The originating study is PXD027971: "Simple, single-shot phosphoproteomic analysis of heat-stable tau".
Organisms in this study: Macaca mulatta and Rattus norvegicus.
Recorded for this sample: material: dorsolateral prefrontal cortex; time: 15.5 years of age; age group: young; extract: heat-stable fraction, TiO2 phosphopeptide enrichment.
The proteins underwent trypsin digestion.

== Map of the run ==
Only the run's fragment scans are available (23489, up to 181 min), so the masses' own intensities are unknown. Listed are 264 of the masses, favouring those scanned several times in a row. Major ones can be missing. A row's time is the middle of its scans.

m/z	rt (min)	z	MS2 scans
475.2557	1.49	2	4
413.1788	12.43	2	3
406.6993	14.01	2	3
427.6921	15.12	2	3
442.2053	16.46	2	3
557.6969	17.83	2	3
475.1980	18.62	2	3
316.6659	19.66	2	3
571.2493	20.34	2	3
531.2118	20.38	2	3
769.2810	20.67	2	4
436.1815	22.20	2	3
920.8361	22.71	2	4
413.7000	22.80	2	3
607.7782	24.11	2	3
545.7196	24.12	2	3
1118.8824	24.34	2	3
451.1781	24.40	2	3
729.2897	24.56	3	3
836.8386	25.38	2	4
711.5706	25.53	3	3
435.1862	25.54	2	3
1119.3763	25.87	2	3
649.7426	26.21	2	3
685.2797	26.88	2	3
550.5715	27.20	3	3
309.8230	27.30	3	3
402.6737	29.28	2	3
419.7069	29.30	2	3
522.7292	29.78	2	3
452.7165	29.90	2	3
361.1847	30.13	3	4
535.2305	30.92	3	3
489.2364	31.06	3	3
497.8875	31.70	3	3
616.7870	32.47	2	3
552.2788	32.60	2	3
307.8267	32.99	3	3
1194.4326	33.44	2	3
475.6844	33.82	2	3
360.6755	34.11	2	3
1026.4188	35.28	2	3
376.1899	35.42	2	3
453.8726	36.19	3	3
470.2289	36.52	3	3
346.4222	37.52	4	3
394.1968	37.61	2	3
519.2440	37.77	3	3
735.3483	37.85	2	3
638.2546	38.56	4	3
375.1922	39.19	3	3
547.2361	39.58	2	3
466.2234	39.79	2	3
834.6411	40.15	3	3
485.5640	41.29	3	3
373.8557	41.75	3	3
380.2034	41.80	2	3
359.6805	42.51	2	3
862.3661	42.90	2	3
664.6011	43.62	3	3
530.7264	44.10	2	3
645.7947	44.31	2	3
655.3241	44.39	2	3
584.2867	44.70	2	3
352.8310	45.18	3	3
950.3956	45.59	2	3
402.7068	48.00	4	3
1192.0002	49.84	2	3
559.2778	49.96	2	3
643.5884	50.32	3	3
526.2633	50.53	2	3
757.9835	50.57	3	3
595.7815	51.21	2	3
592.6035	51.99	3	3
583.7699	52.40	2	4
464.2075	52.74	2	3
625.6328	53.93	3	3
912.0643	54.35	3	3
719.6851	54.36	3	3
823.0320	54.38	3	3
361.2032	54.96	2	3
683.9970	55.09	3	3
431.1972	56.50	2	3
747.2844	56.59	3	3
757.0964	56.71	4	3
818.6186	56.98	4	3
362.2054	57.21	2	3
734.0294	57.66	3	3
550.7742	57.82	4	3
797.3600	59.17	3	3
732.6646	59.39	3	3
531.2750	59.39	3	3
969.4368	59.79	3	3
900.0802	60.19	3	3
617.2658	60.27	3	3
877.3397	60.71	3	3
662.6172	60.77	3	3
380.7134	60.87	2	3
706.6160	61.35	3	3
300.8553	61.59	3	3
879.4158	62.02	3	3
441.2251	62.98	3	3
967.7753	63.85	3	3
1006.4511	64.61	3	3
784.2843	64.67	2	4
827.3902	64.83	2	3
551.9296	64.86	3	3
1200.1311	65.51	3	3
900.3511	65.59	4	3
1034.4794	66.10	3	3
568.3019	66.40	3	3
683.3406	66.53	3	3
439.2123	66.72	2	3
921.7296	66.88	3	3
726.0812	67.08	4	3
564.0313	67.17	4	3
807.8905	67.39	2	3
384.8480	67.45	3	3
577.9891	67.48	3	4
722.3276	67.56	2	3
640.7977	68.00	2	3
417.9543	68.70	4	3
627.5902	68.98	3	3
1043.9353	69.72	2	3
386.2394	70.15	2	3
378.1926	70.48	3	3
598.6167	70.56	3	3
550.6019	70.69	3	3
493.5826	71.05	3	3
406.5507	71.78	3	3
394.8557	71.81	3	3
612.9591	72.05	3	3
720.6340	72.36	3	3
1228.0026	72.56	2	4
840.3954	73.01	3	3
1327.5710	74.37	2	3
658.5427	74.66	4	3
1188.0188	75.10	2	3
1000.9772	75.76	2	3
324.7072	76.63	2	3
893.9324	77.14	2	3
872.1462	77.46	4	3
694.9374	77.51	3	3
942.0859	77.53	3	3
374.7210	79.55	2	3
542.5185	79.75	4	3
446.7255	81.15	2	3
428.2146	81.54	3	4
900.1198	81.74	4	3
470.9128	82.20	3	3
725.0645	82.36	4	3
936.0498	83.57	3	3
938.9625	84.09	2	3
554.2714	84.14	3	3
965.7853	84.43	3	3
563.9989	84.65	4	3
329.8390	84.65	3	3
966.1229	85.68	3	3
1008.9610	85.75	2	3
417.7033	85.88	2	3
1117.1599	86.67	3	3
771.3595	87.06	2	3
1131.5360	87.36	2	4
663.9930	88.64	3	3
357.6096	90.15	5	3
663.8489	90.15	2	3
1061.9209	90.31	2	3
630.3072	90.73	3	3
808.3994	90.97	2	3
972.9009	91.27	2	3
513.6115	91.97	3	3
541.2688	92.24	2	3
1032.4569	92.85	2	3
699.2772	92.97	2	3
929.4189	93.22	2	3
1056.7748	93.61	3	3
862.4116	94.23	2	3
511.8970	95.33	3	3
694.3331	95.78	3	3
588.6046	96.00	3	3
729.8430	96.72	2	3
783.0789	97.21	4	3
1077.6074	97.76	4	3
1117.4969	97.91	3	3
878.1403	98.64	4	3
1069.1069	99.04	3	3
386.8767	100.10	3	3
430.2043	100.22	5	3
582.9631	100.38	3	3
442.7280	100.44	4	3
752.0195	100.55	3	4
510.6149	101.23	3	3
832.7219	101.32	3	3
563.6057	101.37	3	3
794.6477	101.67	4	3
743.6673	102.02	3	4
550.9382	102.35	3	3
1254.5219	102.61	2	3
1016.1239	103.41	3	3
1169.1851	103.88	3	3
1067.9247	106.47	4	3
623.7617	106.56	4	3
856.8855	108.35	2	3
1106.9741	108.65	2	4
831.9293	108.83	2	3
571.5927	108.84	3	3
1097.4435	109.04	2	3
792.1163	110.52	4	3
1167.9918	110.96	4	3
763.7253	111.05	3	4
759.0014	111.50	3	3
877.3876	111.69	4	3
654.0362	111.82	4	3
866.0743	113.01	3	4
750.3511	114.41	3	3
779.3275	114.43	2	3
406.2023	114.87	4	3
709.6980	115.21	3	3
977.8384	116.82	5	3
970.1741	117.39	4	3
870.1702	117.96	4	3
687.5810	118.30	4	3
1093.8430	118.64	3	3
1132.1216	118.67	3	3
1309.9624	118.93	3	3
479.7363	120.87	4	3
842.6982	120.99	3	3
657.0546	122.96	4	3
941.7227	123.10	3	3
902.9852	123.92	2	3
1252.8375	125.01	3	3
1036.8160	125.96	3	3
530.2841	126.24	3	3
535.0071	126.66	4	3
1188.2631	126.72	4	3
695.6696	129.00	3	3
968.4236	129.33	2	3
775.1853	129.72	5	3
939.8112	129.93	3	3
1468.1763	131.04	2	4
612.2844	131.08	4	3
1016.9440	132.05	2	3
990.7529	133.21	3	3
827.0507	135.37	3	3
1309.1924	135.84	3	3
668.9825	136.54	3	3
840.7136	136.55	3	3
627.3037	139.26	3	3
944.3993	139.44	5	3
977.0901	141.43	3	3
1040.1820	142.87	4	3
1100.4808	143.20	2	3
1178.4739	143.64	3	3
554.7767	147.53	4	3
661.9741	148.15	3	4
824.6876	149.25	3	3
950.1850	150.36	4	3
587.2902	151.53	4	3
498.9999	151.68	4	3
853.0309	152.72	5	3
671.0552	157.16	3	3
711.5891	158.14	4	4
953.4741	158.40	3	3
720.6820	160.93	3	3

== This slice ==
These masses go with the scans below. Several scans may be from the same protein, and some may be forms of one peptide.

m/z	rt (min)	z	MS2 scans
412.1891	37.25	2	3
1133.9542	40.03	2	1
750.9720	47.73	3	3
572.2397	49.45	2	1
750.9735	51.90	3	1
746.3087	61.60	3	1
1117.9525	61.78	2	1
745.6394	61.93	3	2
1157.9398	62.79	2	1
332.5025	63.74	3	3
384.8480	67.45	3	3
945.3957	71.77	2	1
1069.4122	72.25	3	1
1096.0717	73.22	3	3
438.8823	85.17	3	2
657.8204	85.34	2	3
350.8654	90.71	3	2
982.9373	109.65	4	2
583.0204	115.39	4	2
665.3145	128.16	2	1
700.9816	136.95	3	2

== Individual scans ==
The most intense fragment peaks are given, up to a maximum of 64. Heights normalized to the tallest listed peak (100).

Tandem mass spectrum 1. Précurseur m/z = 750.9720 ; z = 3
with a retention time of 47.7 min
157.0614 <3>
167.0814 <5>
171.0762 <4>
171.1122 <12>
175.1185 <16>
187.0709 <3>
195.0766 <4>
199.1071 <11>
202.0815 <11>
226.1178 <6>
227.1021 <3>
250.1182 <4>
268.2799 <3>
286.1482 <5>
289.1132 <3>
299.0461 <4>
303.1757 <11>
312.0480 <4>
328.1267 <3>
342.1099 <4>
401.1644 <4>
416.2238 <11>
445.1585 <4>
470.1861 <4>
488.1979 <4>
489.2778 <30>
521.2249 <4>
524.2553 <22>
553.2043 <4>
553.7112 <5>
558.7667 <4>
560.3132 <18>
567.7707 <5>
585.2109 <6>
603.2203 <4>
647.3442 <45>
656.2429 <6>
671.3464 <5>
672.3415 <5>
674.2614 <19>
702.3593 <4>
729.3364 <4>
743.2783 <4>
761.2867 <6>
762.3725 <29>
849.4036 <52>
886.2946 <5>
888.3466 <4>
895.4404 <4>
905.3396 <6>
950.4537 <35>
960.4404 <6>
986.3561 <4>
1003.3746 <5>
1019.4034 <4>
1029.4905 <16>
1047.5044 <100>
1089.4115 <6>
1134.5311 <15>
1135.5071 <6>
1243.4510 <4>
What it could be:
1) MS(+79.97)PM(+15.99)GTASGSNSPTSDSASVQR, 80%
2) M(+15.99)S(+79.97)PMGTASGSNSPTSDSASVQR, 15%
From: AN1-type zinc finger protein 5 (ZFAND5, F7C2C8)
Peak annotations for the first candidate: 1047.5044 (y10) | 849.4036 (y8) | 647.3442 (y6) | 950.4537 (y9) | 489.2778 (y4) | 762.3725 (y7) | 524.2553 (y10++) | 674.2614 (b7-H3PO4) | 560.3132 (y5) | 175.1185 (y1) | 1029.4905 (y10-H2O) | 1134.5311 (y11) | 171.1122 (internal PT-CO) | 202.0815 (internal SN) | 303.1757 (y2) | 199.1071 (internal PT) | 905.3396 (b10-H3PO4) | 761.2867 (b8-H3PO4) | 567.7707 (y11++) | 286.1482 (y2-NH3) | 401.1644 (internal PTSD) | 445.1585 (b4-H3PO4) | 299.0461 (b2) | 558.7667 (y11-H2O++) | 603.2203 (b6-H3PO4) | 488.1979 (internal PTSDS) | 289.1132 (internal SNS)

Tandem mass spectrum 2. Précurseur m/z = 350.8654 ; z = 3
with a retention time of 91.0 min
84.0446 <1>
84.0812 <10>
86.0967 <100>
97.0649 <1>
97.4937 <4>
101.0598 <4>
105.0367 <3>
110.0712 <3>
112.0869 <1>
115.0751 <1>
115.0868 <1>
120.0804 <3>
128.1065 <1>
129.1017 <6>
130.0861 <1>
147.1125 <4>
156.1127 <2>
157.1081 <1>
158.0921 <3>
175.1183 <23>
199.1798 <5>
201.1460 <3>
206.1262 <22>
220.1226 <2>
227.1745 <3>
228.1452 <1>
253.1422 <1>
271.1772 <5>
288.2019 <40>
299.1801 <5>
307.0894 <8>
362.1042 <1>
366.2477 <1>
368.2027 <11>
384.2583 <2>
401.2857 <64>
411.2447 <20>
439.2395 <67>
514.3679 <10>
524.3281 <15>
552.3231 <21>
What it could be:
1) RAAS(+79.97)ALLLR, 99%
From: Iron-sulfur cluster assembly enzyme ISCU (ISCU, A0A1D5RCM1)
Peak annotations: 86.0967 (Imm-L/I) | 439.2395 (b5-H3PO4) | 401.2857 (y3) | 288.2019 (y2) | 175.1183 (y1) | 552.3231 (b6-H3PO4) | 368.2027 (b4-H3PO4) | 514.3679 (y4) | 299.1801 (b3) | 199.1798 (internal LL-CO) | 271.1772 (y2-NH3) | 227.1745 (internal LL) | 158.0921 (y1-NH3) | 201.1460 (y3++) | 384.2583 (y3-NH3) | 220.1226 (b5-H3PO4++) | 157.1081 (y1-H2O) | 228.1452 (b2) | 112.0869 (Imm-R-NH3)

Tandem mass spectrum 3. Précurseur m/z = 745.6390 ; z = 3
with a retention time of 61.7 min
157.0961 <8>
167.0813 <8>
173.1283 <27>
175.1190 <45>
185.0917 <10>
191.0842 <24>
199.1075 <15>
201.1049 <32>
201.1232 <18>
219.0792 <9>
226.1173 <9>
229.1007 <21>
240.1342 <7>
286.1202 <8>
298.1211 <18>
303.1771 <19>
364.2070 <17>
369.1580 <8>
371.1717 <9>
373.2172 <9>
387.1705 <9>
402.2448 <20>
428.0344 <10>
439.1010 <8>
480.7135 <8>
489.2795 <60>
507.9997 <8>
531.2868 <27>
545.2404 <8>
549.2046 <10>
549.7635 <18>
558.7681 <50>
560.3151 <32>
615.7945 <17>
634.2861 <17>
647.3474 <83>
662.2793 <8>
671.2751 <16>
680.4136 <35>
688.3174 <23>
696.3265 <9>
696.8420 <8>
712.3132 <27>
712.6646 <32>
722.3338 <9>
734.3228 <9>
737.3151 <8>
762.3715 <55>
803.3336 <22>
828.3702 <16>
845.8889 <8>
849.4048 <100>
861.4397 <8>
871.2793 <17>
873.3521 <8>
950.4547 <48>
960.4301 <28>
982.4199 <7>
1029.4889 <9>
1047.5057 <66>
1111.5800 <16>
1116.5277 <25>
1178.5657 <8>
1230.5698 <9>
What it could be:
1) MSPMGTASGSNS(+79.97)PTSDSASVQR, 98%
From: AN1-type zinc finger protein 5 (ZFAND5, F7C2C8)
Peak annotations: 849.4048 (y8) | 647.3474 (y6) | 1047.5057 (y10) | 489.2795 (y4) | 762.3715 (y7) | 558.7681 (y11-H3PO4++) | 950.4547 (y9) | 175.1190 (y1) | 560.3151 (y5) | 201.1049 (internal PM-CO) | 1116.5277 (y11-H3PO4) | 191.0842 (a2) | 229.1007 (internal PM) | 402.2448 (y3) | 303.1771 (y2) | 298.1211 (b3-H2O) | 615.7945 (y12-H3PO4++) | 199.1075 (internal PT) | 185.0917 (internal SP) | 219.0792 (b2) | 1029.4889 (y10-H2O) | 1230.5698 (y12-H3PO4) | 387.1705 (internal PMGT) | 286.1202 (internal PMG) | 545.2404 (internal PMGTAS) | 157.0961 (internal SP-CO) | 845.8889 (y18-H3PO4++) | 167.0813 (internal SP-H2O)

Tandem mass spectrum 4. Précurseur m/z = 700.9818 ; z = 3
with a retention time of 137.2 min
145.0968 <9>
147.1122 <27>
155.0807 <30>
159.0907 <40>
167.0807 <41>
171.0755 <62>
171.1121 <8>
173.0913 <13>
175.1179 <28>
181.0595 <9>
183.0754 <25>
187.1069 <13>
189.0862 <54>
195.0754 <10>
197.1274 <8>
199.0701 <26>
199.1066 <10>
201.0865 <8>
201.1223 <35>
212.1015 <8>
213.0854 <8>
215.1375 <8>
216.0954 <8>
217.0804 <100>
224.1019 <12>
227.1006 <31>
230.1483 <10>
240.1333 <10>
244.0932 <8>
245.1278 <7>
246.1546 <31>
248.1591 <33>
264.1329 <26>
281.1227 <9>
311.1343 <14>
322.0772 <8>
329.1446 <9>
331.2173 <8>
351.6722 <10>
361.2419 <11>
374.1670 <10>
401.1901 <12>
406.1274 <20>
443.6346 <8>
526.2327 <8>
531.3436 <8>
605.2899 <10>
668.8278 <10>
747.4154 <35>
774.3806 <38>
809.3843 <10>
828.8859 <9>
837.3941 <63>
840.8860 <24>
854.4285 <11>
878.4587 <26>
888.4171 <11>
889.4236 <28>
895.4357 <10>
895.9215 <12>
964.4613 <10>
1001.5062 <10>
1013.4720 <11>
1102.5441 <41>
What it could be:
1) TDLGS(+79.97)PNSFSHMSEGILTK, 99%
From: FYVE-type domain-containing protein (EGK_00764, G7MH03)
Peak annotations: 217.0804 (b2) | 837.3941 (y16-H3PO4++) | 189.0862 (a2) | 1102.5441 (y10) | 774.3806 (y14++) | 747.4154 (y7) | 248.1591 (y2) | 147.1122 (y1) | 878.4587 (y8) | 199.0701 (b2-H2O) | 361.2419 (y3) | 230.1483 (y2-H2O) | 668.8278 (y12++) | 531.3436 (y5) | 322.0772 (internal GS(+79.97)P)

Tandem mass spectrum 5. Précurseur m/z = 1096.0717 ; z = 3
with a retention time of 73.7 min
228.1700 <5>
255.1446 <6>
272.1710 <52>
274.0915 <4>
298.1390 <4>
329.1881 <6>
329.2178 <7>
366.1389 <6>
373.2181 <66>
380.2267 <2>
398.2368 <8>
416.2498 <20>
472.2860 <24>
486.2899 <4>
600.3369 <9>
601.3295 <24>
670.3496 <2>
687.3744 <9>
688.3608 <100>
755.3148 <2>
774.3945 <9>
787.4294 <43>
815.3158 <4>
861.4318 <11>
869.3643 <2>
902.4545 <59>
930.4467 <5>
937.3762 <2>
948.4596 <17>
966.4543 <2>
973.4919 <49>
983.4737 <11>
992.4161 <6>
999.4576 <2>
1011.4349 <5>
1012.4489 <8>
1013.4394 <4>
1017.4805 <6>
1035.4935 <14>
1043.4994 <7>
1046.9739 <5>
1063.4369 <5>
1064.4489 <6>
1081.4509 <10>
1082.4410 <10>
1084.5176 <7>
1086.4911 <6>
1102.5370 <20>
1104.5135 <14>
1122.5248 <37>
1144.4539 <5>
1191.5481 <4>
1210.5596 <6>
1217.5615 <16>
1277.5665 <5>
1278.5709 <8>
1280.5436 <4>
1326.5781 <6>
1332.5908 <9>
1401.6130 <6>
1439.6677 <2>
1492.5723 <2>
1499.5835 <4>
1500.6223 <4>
What it could be:
1) KVTSPSSSSSSSSS(+79.97)DS(+79.97)ES(+79.97)DDEADVSEVTPR, 40%
2) KVTSPSSSSSSSS(+79.97)SDS(+79.97)ES(+79.97)DDEADVSEVTPR, 25%
3) KVTSPSSSSSSSS(+79.97)S(+79.97)DSES(+79.97)DDEADVSEVTPR, 15%
4) KVTSPSSSSSSS(+79.97)SS(+79.97)DSES(+79.97)DDEADVSEVTPR, 10%
From: NADH dehydrogenase [ubiquinone] flavoprotein 3, mitochondrial isoform a (NDUFV3, H9FUU3)
Peak annotations for the first candidate: 688.3608 (y6) | 373.2181 (y3) | 902.4545 (y8) | 272.1710 (y2) | 973.4919 (y9) | 787.4294 (y7) | 1122.5248 (b12) | 601.3295 (y5) | 472.2860 (y4) | 416.2498 (b4) | 1102.5370 (y10) | 948.4596 (b10) | 1217.5615 (y11) | 1035.4935 (b11) | 1104.5135 (b12-H2O) | 861.4318 (b9) | 774.3945 (b8) | 1332.5908 (y12) | 600.3369 (b6) | 398.2368 (b4-H2O) | 1278.5709 (b14-H3PO4) | 1084.5176 (y10-H2O) | 329.2178 (b3) | 255.1446 (y2-NH3) | 1401.6130 (y13-H3PO4) | 1017.4805 (b11-H2O) | 228.1700 (b2) | 930.4467 (b10-H2O) | 1191.5481 (b13-H2O) | 1499.5835 (y13)

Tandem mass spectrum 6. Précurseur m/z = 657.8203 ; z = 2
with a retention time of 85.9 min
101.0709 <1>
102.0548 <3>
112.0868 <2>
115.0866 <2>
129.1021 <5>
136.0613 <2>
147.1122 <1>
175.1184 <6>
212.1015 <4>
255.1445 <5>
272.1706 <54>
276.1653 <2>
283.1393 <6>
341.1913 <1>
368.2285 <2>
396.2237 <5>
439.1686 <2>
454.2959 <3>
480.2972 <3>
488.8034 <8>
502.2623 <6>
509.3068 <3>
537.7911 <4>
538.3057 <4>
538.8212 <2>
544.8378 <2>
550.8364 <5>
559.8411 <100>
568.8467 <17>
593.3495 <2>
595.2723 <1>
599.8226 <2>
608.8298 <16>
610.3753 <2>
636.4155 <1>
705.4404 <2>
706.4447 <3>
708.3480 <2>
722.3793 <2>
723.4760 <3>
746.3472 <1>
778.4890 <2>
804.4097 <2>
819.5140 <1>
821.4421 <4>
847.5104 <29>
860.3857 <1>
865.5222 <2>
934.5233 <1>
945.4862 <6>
What it could be:
1) AAS(+79.97)ALLLRS(+79.97)PR, 99%
From: Iron-sulfur cluster assembly enzyme ISCU (ISCU, A0A1D5RCM1)
Peak annotations: 272.1706 (y2) | 608.8298 (parent-H3PO4++) | 175.1184 (y1) | 283.1393 (b4-H3PO4) | 945.4862 (b9-H3PO4) | 396.2237 (b5-H3PO4) | 255.1445 (y2-NH3) | 537.7911 (y9-H3PO4++) | 212.1015 (b3-H3PO4) | 821.4421 (y6) | 454.2959 (y8-H3PO4++) | 509.3068 (b6-H3PO4) | 778.4890 (b8-H3PO4) | 112.0868 (Imm-R-NH3) | 115.0866 (a2) | 610.3753 (y5-H3PO4) | 708.3480 (y5) | 439.1686 (y3) | 804.4097 (y6-NH3) | 341.1913 (y3-H3PO4) | 934.5233 (y7) | 595.2723 (y4)

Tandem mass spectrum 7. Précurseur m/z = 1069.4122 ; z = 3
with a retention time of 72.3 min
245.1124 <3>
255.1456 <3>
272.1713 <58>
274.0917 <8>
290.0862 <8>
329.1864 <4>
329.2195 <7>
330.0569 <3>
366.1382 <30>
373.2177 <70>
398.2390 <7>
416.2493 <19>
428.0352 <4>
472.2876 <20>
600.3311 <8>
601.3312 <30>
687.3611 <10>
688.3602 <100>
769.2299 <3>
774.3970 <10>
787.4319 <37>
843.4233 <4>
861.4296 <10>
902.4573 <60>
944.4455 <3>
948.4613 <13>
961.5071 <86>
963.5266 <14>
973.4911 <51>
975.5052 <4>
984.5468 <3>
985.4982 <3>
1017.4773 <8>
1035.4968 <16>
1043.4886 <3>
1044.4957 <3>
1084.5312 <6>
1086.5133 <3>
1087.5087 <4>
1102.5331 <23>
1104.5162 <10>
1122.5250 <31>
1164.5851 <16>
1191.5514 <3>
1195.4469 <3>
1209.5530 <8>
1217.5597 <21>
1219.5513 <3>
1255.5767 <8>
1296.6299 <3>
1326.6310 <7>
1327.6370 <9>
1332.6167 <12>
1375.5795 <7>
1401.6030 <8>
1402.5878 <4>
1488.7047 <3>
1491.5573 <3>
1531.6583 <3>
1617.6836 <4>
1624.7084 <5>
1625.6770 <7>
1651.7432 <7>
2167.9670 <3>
What it could be:
1) KVTSPSSSSSSSSS(+79.97)DSES(+79.97)DDEADVSEVTPR, 55%
2) KVTSPSSSSSSSSS(+79.97)DS(+79.97)ESDDEADVSEVTPR, 10%
3) KVTSPSSSSSSSSSDS(+79.97)ES(+79.97)DDEADVSEVTPR, 10%
4) KVTSPSSSSSSSS(+79.97)SDSES(+79.97)DDEADVSEVTPR, 5%
From: NADH dehydrogenase [ubiquinone] flavoprotein 3, mitochondrial isoform a (NDUFV3, H9FUU3)
Peak annotations for the first candidate: 688.3602 (y6) | 373.2177 (y3) | 902.4573 (y8) | 272.1713 (y2) | 973.4911 (y9) | 787.4319 (y7) | 1122.5250 (b12) | 601.3312 (y5) | 1102.5331 (y10) | 1217.5597 (y11) | 472.2876 (y4) | 416.2493 (b4) | 1035.4968 (b11) | 948.4613 (b10) | 774.3970 (b8) | 1104.5162 (b12-H2O) | 861.4296 (b9) | 687.3611 (b7) | 1401.6030 (y13-H3PO4) | 1209.5530 (b13) | 600.3311 (b6) | 1017.4773 (b11-H2O) | 329.2195 (b3) | 398.2390 (b4-H2O) | 1084.5312 (y10-H2O) | 1617.6836 (y15-H3PO4) | 843.4233 (b9-H2O) | 255.1456 (y2-NH3) | 1191.5514 (b13-H2O)

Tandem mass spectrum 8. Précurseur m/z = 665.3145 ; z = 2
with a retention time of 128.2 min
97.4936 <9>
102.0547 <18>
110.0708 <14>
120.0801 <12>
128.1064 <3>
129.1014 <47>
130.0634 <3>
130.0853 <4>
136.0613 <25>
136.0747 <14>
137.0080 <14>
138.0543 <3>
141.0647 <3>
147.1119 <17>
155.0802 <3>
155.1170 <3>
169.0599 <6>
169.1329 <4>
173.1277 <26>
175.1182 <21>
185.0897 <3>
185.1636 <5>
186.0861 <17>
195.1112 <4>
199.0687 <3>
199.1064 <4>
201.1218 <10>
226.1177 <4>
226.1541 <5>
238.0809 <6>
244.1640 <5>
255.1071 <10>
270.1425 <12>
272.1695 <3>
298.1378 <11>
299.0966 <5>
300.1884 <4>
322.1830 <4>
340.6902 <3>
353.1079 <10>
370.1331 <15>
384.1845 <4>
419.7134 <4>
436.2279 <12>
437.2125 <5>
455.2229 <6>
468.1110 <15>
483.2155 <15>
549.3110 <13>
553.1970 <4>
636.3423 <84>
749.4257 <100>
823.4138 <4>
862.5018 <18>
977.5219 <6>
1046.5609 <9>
What it could be:
1) ANS(+79.97)DIISLNFR, 99%
From: Protein FAM110B (FAM110B, G7MZE6)
Peak annotations: 749.4257 (y6) | 636.3423 (y5) | 173.1277 (internal IS-CO) | 175.1182 (y1) | 862.5018 (y7) | 186.0861 (b2) | 370.1331 (b4-H3PO4) | 468.1110 (b4) | 483.2155 (b5-H3PO4) | 549.3110 (y4) | 436.2279 (y3) | 120.0801 (Imm-F) | 201.1218 (internal IS) | 255.1071 (b3-H3PO4) | 1046.5609 (y9-H3PO4) | 169.0599 (b2-NH3) | 322.1830 (y2)

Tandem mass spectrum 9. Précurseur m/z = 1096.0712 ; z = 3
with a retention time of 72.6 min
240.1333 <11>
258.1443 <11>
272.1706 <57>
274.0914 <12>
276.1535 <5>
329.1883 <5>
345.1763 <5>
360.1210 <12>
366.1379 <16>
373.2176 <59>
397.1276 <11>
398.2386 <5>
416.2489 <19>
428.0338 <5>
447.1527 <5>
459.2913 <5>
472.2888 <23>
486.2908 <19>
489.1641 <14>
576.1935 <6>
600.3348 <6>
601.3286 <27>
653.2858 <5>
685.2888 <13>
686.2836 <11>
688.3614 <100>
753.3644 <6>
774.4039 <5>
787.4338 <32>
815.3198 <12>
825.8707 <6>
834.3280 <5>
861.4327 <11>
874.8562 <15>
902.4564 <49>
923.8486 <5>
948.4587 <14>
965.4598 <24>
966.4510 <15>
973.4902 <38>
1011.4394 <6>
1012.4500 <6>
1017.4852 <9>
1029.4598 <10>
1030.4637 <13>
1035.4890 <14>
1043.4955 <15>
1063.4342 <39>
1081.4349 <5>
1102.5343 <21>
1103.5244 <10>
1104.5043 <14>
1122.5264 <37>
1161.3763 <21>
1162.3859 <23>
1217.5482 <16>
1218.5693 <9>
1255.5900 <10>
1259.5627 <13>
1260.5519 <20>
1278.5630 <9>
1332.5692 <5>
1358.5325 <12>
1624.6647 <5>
What it could be:
1) KVTSPSSSSSSSSS(+79.97)DS(+79.97)ES(+79.97)DDEADVSEVTPR, 35%
2) KVTSPSSSSSSSS(+79.97)SDS(+79.97)ES(+79.97)DDEADVSEVTPR, 15%
3) KVTSPSSSSSSSS(+79.97)S(+79.97)DSES(+79.97)DDEADVSEVTPR, 10%
4) KVTSPSSSSSSSS(+79.97)S(+79.97)DS(+79.97)ESDDEADVSEVTPR, 10%
From: NADH dehydrogenase [ubiquinone] flavoprotein 3, mitochondrial isoform a (NDUFV3, H9FUU3), if the peptide is right
Peak annotations for the first candidate: 688.3614 (y6) | 373.2176 (y3) | 272.1706 (y2) | 902.4564 (y8) | 973.4902 (y9) | 1122.5264 (b12) | 787.4338 (y7) | 601.3286 (y5) | 472.2888 (y4) | 1102.5343 (y10) | 1161.3763 (y20-NH3++) | 416.2489 (b4) | 1217.5482 (y11) | 1035.4890 (b11) | 1104.5043 (b12-H2O) | 948.4587 (b10) | 1358.5325 (b14-H2O) | 861.4327 (b9) | 1017.4852 (b11-H2O) | 1278.5630 (b14-H3PO4) | 600.3348 (b6) | 398.2386 (b4-H2O) | 774.4039 (b8)

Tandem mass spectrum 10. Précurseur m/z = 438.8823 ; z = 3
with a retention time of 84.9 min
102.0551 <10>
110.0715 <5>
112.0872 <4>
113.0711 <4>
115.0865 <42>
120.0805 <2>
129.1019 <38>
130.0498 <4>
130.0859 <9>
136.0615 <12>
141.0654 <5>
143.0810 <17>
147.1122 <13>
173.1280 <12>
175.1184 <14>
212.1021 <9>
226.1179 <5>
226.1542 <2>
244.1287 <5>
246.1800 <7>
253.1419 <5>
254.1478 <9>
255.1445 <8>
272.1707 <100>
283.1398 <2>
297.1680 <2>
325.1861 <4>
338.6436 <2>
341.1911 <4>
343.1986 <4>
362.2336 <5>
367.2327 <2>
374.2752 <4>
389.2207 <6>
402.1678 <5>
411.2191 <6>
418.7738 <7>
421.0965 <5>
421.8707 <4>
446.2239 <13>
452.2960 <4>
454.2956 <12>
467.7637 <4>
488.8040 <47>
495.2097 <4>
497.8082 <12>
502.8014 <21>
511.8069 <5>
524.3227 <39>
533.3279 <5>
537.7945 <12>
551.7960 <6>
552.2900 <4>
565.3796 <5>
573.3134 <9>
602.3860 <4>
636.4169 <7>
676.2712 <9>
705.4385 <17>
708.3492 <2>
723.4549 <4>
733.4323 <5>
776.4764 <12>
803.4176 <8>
Same neutral mass as scan 6, at another charge. Shared peaks include that scan's y1, y2 and y5.
What it could be:
1) AAS(+79.97)ALLLRS(+79.97)PR, 99%
From: Iron-sulfur cluster assembly enzyme ISCU (ISCU, A0A1D5RCM1)
Peak annotations: 272.1707 (y2) | 115.0865 (a2) | 143.0810 (b2) | 175.1184 (y1) | 537.7945 (y9-H3PO4++) | 454.2956 (y8-H3PO4++) | 212.1021 (b3-H3PO4) | 573.3134 (y10-H3PO4++) | 255.1445 (y2-NH3) | 418.7738 (y7-H3PO4++) | 411.2191 (y6++) | 362.2336 (y6-H3PO4++) | 467.7637 (y7++) | 723.4549 (y6-H3PO4) | 341.1911 (y3-H3PO4) | 112.0872 (Imm-R-NH3) | 708.3492 (y5) | 283.1398 (b4-H3PO4)

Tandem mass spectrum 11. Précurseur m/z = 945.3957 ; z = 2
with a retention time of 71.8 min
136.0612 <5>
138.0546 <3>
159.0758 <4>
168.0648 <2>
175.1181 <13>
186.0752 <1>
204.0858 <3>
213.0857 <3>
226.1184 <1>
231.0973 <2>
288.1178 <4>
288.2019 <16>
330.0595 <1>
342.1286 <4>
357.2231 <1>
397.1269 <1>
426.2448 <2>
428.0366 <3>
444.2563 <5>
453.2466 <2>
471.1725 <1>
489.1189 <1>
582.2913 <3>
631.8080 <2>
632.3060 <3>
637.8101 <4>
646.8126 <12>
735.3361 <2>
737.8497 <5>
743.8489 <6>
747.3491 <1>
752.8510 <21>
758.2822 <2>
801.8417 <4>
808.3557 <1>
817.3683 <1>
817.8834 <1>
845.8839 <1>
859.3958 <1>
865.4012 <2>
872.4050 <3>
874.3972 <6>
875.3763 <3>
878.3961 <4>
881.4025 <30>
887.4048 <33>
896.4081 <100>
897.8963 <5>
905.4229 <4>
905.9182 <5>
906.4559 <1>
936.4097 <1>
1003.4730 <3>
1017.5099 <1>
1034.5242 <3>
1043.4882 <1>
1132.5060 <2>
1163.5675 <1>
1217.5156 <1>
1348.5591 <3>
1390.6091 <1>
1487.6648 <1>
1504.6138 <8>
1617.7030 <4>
What it could be:
1) TGEPDEEEGTFRSS(+79.97)IR, 90%
2) TGEPDEEEGTFRS(+79.97)SIR, 5%
From: Phospholemman (Fxyd1, O08589, Rattus norvegicus)
Peak annotations for the first candidate: 896.4081 (parent-H3PO4++) | 752.8510 (y13-H3PO4++) | 288.2019 (y2) | 175.1181 (y1) | 646.8126 (y11-H3PO4++) | 1504.6138 (b14-H3PO4) | 444.2563 (y4-H3PO4) | 159.0758 (b2) | 342.1286 (internal EPD) | 801.8417 (y13++) | 288.1178 (b3) | 1617.7030 (b15-H3PO4) | 582.2913 (y10-H3PO4++) | 1003.4730 (y8) | 213.0857 (internal PD) | 1034.5242 (y9-H3PO4) | 1348.5591 (b12) | 758.2822 (b7) | 1132.5060 (y9) | 453.2466 (y8-H3PO4++) | 471.1725 (internal EPDE) | 1163.5675 (y10-H3PO4) | 845.8839 (y15-H3PO4++) | 817.3683 (y14-H3PO4++) | 357.2231 (y3-H3PO4)

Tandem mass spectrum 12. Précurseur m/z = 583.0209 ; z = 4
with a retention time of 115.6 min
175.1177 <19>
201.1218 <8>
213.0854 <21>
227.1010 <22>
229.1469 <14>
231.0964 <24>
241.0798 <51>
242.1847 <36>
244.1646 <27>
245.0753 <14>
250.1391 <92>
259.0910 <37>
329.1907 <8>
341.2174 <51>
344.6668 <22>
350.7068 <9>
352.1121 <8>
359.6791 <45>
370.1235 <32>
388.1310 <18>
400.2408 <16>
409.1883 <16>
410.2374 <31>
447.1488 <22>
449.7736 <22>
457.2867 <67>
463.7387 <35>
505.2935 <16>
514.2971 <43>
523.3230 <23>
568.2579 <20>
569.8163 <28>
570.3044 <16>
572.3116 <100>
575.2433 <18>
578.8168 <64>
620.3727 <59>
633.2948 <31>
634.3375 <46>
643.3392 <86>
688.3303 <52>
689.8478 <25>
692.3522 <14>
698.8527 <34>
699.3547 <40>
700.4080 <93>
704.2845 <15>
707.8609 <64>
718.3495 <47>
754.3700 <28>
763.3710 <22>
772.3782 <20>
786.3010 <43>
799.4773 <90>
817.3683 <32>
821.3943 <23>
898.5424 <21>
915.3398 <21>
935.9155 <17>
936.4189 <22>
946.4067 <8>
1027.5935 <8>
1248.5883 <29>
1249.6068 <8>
What it could be:
1) LKFS(+79.97)DDEEEEEVVKDGRPK, 99%
From: BAT2 N-terminal domain-containing protein (EGK_07267, A0A8J8XXK6)
Peak annotations: 572.3116 (y5) | 700.4080 (y6) | 799.4773 (y7) | 643.3392 (y11++) | 457.2867 (y4) | 707.8609 (y12++) | 578.8168 (y10++) | 688.3303 (b6-H3PO4) | 241.0798 (internal EE-H2O) | 634.3375 (y11-H2O++) | 786.3010 (b6) | 514.2971 (y9++) | 699.3547 (y12-NH3++) | 259.0910 (internal EE) | 242.1847 (b2) | 698.8527 (y12-H2O++) | 817.3683 (b7-H3PO4) | 370.1235 (internal EEE-H2O) | 569.8163 (y10-H2O++) | 244.1646 (y2) | 231.0964 (internal EE-CO) | 449.7736 (y8++) | 763.3710 (y13-H2O++) | 344.6668 (b6-H3PO4++) | 915.3398 (b7) | 898.5424 (y8) | 772.3782 (y13++) | 388.1310 (internal EEE) | 570.3044 (y10-NH3++) | 400.2408 (y7++) | 505.2935 (y9-H2O++) | 409.1883 (b7-H3PO4++) | 229.1469 (y4++) | 245.0753 (internal DE) | 350.7068 (y6++) | 946.4067 (b8-H3PO4) | 1027.5935 (y9)

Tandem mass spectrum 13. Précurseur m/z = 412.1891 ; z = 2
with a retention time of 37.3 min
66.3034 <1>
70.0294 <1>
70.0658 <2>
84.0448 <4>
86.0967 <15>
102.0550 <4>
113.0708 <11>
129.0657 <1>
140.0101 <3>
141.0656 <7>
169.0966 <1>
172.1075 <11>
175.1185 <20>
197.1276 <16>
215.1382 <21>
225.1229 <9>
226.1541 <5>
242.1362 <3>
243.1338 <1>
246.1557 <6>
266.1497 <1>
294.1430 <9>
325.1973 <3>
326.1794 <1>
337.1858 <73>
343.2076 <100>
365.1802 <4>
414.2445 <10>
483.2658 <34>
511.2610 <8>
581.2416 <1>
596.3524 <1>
What it could be:
1) ELS(+79.97)APAR, 99%
From: Iron-sulfur cluster assembly enzyme ISCU (ISCU, A0A1D5RCM1)
Peak annotations: 343.2076 (y3) | 483.2658 (y5-H3PO4) | 215.1382 (a2) | 175.1185 (y1) | 86.0967 (Imm-L/I) | 414.2445 (y4) | 225.1229 (b2-H2O) | 246.1557 (y2) | 102.0550 (a1) | 84.0448 (Imm-E-H2O) | 242.1362 (y5-H3PO4++) | 325.1973 (y3-H2O) | 70.0658 (Imm-P) | 243.1338 (b2) | 326.1794 (y3-NH3) | 596.3524 (y6-H3PO4) | 581.2416 (y5) | 169.0966 (internal AP)

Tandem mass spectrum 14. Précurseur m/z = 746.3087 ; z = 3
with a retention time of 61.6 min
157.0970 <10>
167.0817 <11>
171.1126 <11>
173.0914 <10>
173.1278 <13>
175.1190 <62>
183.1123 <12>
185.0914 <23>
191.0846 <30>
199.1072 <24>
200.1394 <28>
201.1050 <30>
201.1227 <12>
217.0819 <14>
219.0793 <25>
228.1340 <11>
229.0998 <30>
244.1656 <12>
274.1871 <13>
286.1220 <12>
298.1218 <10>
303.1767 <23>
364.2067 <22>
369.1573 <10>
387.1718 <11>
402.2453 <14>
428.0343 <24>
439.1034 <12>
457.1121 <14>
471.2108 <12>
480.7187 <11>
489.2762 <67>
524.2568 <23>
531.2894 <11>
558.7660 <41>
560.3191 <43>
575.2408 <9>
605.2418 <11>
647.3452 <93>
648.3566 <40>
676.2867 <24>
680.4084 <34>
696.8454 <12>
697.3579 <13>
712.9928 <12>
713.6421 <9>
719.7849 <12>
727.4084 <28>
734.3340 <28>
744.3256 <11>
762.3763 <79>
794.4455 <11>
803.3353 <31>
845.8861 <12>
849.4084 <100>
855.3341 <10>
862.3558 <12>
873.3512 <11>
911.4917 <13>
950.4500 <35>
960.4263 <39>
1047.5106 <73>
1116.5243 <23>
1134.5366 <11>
What it could be:
1) MSPMGTASGSNS(+79.97)PTSDSASVQR with an M+2 precursor, 55%
2) MSPMGTASGS(+79.97)NSPTSDSASVQR with an M+2 precursor, 20%
3) MSPMGTAS(+79.97)GSNSPTSDSASVQR with an M+2 precursor, 20%
From: AN1-type zinc finger protein 5 (ZFAND5, F7C2C8)
Peak annotations for the first candidate: 849.4084 (y8) | 647.3452 (y6) | 762.3763 (y7) | 1047.5106 (y10) | 489.2762 (y4) | 175.1190 (y1) | 560.3191 (y5) | 558.7660 (y11-H3PO4++) | 950.4500 (y9) | 201.1050 (internal PM-CO) | 191.0846 (a2) | 229.0998 (internal PM) | 200.1394 (internal VQ-CO) | 219.0793 (b2) | 676.2867 (b7) | 199.1072 (internal PT) | 303.1767 (y2) | 1116.5243 (y11-H3PO4) | 524.2568 (y10++) | 185.0914 (internal SP) | 402.2453 (y3) | 845.8861 (y18-H3PO4++) | 712.9928 (parent-H3PO4+++) | 286.1220 (internal PMG) | 387.1718 (internal PMGT) | 171.1126 (internal PT-CO) | 605.2418 (b6) | 228.1340 (internal VQ) | 167.0817 (internal SP-H2O) | 173.0914 (internal TA) | 157.0970 (internal SP-CO) | 298.1218 (b3-H2O)

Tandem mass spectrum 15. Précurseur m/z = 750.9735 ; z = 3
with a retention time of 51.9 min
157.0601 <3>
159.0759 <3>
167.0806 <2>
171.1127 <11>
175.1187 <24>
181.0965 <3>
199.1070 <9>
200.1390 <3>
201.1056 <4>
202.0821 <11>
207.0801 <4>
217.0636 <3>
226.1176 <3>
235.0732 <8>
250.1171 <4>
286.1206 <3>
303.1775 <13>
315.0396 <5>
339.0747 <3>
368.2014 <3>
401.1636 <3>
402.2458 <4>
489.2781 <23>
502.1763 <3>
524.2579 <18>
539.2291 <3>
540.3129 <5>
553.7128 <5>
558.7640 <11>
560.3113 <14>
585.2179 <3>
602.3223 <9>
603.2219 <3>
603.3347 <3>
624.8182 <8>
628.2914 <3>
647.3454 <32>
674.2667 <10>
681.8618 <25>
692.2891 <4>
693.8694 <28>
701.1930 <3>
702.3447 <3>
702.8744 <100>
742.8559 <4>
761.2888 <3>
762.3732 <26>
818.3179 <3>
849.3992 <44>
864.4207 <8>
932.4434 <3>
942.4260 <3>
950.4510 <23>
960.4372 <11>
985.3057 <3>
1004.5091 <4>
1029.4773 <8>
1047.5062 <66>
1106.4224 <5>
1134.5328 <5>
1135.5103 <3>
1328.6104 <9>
Relative to scan 3, this peptide measures about 16.00 Da heavier. The peaks in common include scan 3's y3, y4, y5, y6, y7, y8, y9 and y10.
What it could be:
1) M(+15.99)S(+79.97)PMGTASGSNSPTSDSASVQR, 85%
2) M(+15.99)SPMGT(+79.97)ASGSNSPTSDSASVQR, 10%
From: AN1-type zinc finger protein 5 (ZFAND5, F7C2C8)
Peak annotations for the first candidate: 1047.5062 (y10) | 849.3992 (y8) | 647.3454 (y6) | 762.3732 (y7) | 175.1187 (y1) | 489.2781 (y4) | 950.4510 (y9) | 524.2579 (y10++) | 560.3113 (y5) | 303.1775 (y2) | 202.0821 (internal SN) | 558.7640 (y11-H2O++) | 171.1127 (internal PT-CO) | 674.2667 (b7-H3PO4) | 199.1070 (internal PT) | 1134.5328 (y11) | 315.0396 (b2) | 1106.4224 (b12-H3PO4) | 402.2458 (y3) | 761.2888 (b8-H3PO4) | 181.0965 (internal PT-H2O) | 932.4434 (y9-H2O) | 985.3057 (b10-H2O) | 818.3179 (b9-H3PO4) | 701.1930 (b6) | 603.2219 (b6-H3PO4) | 401.1636 (internal PTSD) | 502.1763 (b5-H3PO4) | 159.0759 (internal GT) | 286.1206 (internal PMG) | 217.0636 (b2-H3PO4)

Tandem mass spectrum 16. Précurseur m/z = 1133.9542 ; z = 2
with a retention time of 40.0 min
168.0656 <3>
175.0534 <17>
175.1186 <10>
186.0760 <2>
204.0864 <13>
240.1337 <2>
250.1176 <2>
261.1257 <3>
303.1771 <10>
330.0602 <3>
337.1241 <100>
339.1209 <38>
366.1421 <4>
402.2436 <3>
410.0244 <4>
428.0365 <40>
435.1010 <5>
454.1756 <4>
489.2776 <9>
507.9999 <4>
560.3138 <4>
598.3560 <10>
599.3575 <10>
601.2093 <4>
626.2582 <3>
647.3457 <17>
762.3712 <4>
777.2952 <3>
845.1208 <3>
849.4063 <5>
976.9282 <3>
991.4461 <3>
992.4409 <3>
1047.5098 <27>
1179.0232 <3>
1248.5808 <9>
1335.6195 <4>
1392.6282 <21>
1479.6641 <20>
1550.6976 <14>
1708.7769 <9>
Against scan 15, the neutral mass is about 16.00 Da heavier. The peaks in common include that scan's y2, y3, y4, y5, y6, y7, y8 and y10.
What it could be:
1) M(+15.99)S(+79.97)PM(+15.99)GTASGSNSPTSDSASVQR, 99%
From: AN1-type zinc finger protein 5 (ZFAND5, F7C2C8)
Peak annotations: 1047.5098 (y10) | 1392.6282 (y14) | 1479.6641 (y15) | 647.3457 (y6) | 1550.6976 (y16) | 303.1771 (y2) | 175.1186 (y1) | 1248.5808 (y12) | 1708.7769 (y18) | 489.2776 (y4) | 849.4063 (y8) | 560.3138 (y5) | 1335.6195 (y13) | 762.3712 (y7) | 976.9282 (y20++) | 402.2436 (y3) | 777.2952 (b8-H3PO4)

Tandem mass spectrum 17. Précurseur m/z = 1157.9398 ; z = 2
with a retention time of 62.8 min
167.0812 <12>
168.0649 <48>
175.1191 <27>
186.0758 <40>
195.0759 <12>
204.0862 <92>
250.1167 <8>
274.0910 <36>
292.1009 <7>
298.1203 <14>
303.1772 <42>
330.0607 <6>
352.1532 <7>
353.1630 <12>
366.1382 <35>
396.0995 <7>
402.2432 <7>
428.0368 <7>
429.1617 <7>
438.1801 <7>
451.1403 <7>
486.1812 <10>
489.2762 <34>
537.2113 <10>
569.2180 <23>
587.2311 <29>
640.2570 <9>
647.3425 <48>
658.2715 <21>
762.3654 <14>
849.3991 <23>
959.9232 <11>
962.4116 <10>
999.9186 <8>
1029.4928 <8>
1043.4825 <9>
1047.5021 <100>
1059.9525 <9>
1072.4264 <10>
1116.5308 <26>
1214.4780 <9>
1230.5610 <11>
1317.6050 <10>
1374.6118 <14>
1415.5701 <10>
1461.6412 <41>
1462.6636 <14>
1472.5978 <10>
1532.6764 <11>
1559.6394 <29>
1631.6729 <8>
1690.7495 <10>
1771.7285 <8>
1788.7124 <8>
Relative to scan 3, this peptide measures about 79.97 Da heavier. Shared peaks include that scan's y1, y2, y3, y4, y6, y7, y8 and y10.
What it could be:
1) MS(+79.97)PMGTASGSNS(+79.97)PTSDSASVQR, 98%
From: AN1-type zinc finger protein 5 (ZFAND5, F7C2C8)
Peak annotations: 1047.5021 (y10) | 647.3425 (y6) | 303.1772 (y2) | 1461.6412 (y15-H3PO4) | 489.2762 (y4) | 587.2311 (b6-H3PO4) | 1559.6394 (y15) | 175.1191 (y1) | 1116.5308 (y11-H3PO4) | 849.3991 (y8) | 658.2715 (b7-H3PO4) | 762.3654 (y7) | 298.1203 (b3-H3PO4) | 1374.6118 (y14-H3PO4) | 1230.5610 (y12-H3PO4) | 959.9232 (y20-H3PO4++) | 1532.6764 (y16-H3PO4) | 1690.7495 (y18-H3PO4) | 1415.5701 (y13) | 1472.5978 (y14) | 486.1812 (b5-H3PO4) | 1317.6050 (y13-H3PO4) | 1771.7285 (y18-NH3) | 1788.7124 (y18) | 1029.4928 (y10-H2O) | 999.9186 (y20-H2O++) | 396.0995 (b3) | 429.1617 (b4-H3PO4) | 402.2432 (y3)

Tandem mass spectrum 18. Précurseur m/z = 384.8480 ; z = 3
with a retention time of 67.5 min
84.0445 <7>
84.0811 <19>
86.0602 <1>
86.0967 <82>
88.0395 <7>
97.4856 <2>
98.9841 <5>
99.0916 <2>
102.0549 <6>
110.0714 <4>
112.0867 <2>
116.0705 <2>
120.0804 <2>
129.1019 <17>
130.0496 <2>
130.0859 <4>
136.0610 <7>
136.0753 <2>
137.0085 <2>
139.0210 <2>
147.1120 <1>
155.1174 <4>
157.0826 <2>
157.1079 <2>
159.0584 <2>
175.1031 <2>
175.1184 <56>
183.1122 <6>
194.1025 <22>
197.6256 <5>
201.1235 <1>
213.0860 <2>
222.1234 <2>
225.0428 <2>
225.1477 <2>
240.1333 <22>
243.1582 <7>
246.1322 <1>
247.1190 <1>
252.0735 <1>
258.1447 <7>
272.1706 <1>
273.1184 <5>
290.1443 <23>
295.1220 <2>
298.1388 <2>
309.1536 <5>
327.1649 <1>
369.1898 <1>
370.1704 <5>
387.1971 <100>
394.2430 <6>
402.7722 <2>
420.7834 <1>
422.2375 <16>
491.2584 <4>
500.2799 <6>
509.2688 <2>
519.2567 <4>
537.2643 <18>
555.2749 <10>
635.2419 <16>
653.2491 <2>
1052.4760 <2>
What it could be:
1) EKS(+79.97)LDLPDR, 99%
From: Disks large-associated protein 2 (Dlgap2, P97837, Rattus norvegicus)
Peak annotations: 387.1971 (y3) | 86.0967 (Imm-L/I) | 175.1184 (y1) | 290.1443 (y2) | 194.1025 (y3++) | 240.1333 (b2-H2O) | 84.0811 (Imm-K-NH3) | 635.2419 (b5-H2O) | 555.2749 (b5-H3PO4) | 88.0395 (Imm-D) | 258.1447 (b2) | 84.0445 (Imm-E-H2O) | 500.2799 (y4) | 102.0549 (a1) | 370.1704 (y3-NH3) | 273.1184 (y2-NH3) | 653.2491 (b5) | 112.0867 (Imm-R-NH3) | 213.0860 (internal PD) | 157.1079 (y1-H2O) | 369.1898 (y3-H2O) | 327.1649 (b3-H3PO4)

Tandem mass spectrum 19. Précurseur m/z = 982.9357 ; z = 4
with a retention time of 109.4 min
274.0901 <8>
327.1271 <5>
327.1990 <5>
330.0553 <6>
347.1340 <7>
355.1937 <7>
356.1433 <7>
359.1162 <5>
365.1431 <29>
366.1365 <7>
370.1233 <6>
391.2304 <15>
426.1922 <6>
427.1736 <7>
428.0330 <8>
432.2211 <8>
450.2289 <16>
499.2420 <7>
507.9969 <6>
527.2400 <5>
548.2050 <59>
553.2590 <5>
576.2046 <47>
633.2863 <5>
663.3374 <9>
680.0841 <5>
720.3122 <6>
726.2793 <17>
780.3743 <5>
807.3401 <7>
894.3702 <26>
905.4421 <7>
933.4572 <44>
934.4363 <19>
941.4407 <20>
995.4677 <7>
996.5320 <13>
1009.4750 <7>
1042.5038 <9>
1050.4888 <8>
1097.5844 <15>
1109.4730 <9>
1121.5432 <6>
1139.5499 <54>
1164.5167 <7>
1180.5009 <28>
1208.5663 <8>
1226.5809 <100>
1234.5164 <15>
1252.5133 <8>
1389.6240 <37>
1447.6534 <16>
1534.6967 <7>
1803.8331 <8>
What it could be:
1) KGS(+79.97)PEFPAQETPTTFPEEAPTASPAVAQSSSSEEEAR with an M+1 precursor, 85%
From: BAT2 N-terminal domain-containing protein (EGK_07267, A0A8J8XXK6)
Peak annotations: 1180.5009 (y11) | 894.3702 (b8) | 726.2793 (b6) | 1447.6534 (y14) | 1234.5164 (b11-H2O) | 1109.4730 (y10) | 1252.5133 (b11) | 1803.8331 (y18) | 807.3401 (y7) | 1534.6967 (y15) | 720.3122 (y6) | 633.2863 (y5)

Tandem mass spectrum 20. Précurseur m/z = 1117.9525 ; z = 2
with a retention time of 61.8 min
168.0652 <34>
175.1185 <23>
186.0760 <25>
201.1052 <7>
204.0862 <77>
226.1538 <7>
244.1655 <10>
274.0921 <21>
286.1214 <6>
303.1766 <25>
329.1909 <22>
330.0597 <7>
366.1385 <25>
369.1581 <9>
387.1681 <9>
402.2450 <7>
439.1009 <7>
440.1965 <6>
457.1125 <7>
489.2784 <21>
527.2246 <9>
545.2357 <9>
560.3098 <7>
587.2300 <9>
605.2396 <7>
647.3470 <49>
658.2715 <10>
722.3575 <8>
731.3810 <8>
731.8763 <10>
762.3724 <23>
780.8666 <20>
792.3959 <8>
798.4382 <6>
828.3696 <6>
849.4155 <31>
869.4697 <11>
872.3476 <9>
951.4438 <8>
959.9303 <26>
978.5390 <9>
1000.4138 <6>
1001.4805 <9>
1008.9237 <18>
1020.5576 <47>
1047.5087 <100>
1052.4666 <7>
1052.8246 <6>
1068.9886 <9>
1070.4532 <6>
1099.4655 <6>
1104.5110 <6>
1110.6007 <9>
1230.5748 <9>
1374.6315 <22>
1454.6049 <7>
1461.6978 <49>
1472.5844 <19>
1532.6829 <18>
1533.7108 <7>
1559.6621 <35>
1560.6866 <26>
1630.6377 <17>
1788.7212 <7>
Same neutral mass as scan 3, at another charge and at about the same time. The peaks in common include that scan's y2, y3, y4, y5, y6, y7, y8 and y10.
What it could be:
1) MSPMGTASGSNS(+79.97)PTSDSASVQR, 95%
From: AN1-type zinc finger protein 5 (ZFAND5, F7C2C8)
Peak annotations: 1047.5087 (y10) | 647.3470 (y6) | 1559.6621 (y15) | 849.4155 (y8) | 959.9303 (y20-H3PO4++) | 303.1766 (y2) | 762.3724 (y7) | 175.1185 (y1) | 1374.6315 (y14-H3PO4) | 489.2784 (y4) | 1472.5844 (y14) | 1008.9237 (y20++) | 1532.6829 (y16-H3PO4) | 658.2715 (b7-H2O) | 1068.9886 (parent-H3PO4++) | 1230.5748 (y12-H3PO4) | 387.1681 (internal PMGT) | 545.2357 (internal PMGTAS) | 587.2300 (b6-H2O) | 560.3098 (y5) | 605.2396 (b6) | 1454.6049 (y14-H2O) | 402.2450 (y3) | 1788.7212 (y18) | 1000.4138 (y20-NH3++) | 286.1214 (internal PMG)

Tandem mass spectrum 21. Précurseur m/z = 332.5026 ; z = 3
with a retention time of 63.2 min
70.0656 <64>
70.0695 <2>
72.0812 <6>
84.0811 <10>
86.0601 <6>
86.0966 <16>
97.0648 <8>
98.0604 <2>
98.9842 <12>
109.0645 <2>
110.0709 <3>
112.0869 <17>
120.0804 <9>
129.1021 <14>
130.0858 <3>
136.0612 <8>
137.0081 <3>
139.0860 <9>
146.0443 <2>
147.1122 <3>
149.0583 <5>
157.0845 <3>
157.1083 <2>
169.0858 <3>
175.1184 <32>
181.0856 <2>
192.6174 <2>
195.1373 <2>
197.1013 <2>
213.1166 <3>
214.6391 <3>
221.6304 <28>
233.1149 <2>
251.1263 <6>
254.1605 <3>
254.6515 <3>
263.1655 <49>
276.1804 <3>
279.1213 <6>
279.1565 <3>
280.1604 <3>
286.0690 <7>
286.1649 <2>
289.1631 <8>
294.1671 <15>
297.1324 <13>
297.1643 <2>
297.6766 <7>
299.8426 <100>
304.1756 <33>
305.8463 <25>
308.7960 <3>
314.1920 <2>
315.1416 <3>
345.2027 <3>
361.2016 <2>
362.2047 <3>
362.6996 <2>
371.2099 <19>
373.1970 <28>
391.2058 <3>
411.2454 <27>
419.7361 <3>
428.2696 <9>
What it could be:
1) RFS(+79.97)PPRR, 99%
From: RNA-binding protein with serine-rich domain 1 (Rnps1, Q6AYK1, Rattus norvegicus)
Peak annotations: 299.8426 (parent-H3PO4+++) | 70.0656 (Imm-P) | 263.1655 (y4++) | 304.1756 (b2) | 175.1184 (y1) | 373.1970 (b3-H3PO4) | 411.2454 (y3-NH3) | 371.2099 (y6-H3PO4++) | 112.0869 (Imm-R-NH3) | 428.2696 (y3) | 120.0804 (Imm-F) | 297.6766 (y5-H3PO4++) | 362.2047 (b6-H3PO4++) | 254.1605 (internal PR) | 254.6515 (y4-NH3++) | 276.1804 (a2) | 214.6391 (y3++) | 157.1083 (y1-H2O) | 314.1920 (y2-NH3) | 286.1649 (b2-H2O)

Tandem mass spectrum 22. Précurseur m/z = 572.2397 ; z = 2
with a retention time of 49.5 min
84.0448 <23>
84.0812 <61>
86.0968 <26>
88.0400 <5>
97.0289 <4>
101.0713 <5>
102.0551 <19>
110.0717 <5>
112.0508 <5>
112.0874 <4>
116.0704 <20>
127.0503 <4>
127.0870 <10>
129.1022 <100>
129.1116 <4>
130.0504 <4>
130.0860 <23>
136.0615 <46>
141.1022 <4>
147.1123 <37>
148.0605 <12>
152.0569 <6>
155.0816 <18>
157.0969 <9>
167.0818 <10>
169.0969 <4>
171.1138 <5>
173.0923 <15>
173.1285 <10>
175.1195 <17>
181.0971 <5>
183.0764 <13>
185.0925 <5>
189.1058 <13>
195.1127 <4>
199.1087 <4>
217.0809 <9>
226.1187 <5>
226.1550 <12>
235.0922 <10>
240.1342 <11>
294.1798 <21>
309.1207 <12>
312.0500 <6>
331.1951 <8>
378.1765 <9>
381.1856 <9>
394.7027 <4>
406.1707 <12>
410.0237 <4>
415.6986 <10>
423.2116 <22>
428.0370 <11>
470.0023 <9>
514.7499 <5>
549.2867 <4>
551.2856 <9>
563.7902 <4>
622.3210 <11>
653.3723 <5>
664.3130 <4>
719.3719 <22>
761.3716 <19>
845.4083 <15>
What it could be:
1) EAGS(+79.97)PAQEFK, 99%
From: BAT2 N-terminal domain-containing protein (EGK_07267, A0A8J8XXK6)
Peak annotations: 129.1022 (y1-H2O) | 84.0812 (Imm-K-NH3) | 147.1123 (y1) | 130.0860 (y1-NH3) | 84.0448 (Imm-E-H2O) | 719.3719 (y6) | 423.2116 (y8-H3PO4++) | 294.1798 (y2) | 102.0551 (a1) | 845.4083 (y8-H3PO4) | 173.0923 (a2) | 183.0764 (b2-H2O) | 622.3210 (y5) | 551.2856 (y4) | 101.0713 (Imm-Q) | 394.7027 (y7-H3PO4++)

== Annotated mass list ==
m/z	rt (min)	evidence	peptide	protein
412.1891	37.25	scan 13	ELS(+79.97)APAR	ISCU
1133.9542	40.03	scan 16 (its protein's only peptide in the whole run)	M(+15.99)S(+79.97)PM(+15.99)GTASGSNSPTSDSASVQR	ZFAND5 (rests on one peptide)
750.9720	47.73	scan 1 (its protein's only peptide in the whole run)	MS(+79.97)PM(+15.99)GTASGSNSPTSDSASVQR (site uncertain)	ZFAND5 (rests on one peptide)
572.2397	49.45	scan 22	EAGS(+79.97)PAQEFK	BAT2 N-terminal domain-containing protein (A0A8J8XXK6)
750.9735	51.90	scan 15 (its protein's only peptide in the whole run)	M(+15.99)S(+79.97)PMGTASGSNSPTSDSASVQR (site uncertain)	ZFAND5 (rests on one peptide)
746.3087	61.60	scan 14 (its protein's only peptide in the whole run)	MSPMGTASGSNS(+79.97)PTSDSASVQR with an M+2 precursor (site uncertain)	ZFAND5 (rests on one peptide)
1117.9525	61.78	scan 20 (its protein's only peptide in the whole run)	MSPMGTASGSNS(+79.97)PTSDSASVQR	ZFAND5 (rests on one peptide)
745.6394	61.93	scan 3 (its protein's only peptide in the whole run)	MSPMGTASGSNS(+79.97)PTSDSASVQR	ZFAND5 (rests on one peptide)
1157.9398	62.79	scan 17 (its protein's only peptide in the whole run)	MS(+79.97)PMGTASGSNS(+79.97)PTSDSASVQR	ZFAND5 (rests on one peptide)
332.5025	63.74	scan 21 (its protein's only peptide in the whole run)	RFS(+79.97)PPRR	Rnps1 (rests on one peptide)
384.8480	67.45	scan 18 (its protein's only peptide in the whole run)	EKS(+79.97)LDLPDR	Dlgap2 (rests on one peptide)
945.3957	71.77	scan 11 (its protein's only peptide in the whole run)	TGEPDEEEGTFRSS(+79.97)IR (site uncertain)	Fxyd1 (rests on one peptide)
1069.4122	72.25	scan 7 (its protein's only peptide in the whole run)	KVTSPSSSSSSSSS(+79.97)DSES(+79.97)DDEADVSEVTPR (site uncertain)	NDUFV3 (rests on one peptide)
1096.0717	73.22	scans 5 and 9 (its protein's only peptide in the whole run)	KVTSPSSSSSSSSS(+79.97)DS(+79.97)ES(+79.97)DDEADVSEVTPR (site uncertain)	NDUFV3 (rests on one peptide)
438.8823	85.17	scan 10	AAS(+79.97)ALLLRS(+79.97)PR	ISCU
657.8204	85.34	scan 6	AAS(+79.97)ALLLRS(+79.97)PR	ISCU
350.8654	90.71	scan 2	RAAS(+79.97)ALLLR	ISCU
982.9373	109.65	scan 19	KGS(+79.97)PEFPAQETPTTFPEEAPTASPAVAQSSSSEEEAR with an M+1 precursor	BAT2 N-terminal domain-containing protein (A0A8J8XXK6)
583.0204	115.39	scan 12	LKFS(+79.97)DDEEEEEVVKDGRPK	BAT2 N-terminal domain-containing protein (A0A8J8XXK6)
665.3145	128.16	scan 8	ANS(+79.97)DIISLNFR	FAM110B
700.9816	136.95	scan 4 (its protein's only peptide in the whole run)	TDLGS(+79.97)PNSFSHMSEGILTK	FYVE-type domain-containing protein (G7MH03) (rests on one peptide)

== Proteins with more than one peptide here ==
- Scans 2, 6, 10 and 13: 3 peptides of Iron-sulfur cluster assembly enzyme ISCU (ISCU, A0A1D5RCM1). These scans cover residues 11-22 and 27-33 of its 167 residues.
- Scans 12, 19 and 22: 3 peptides of BAT2 N-terminal domain-containing protein (EGK_07267, A0A8J8XXK6). These scans cover residues 385-403 and 574-620 of its 2229 residues.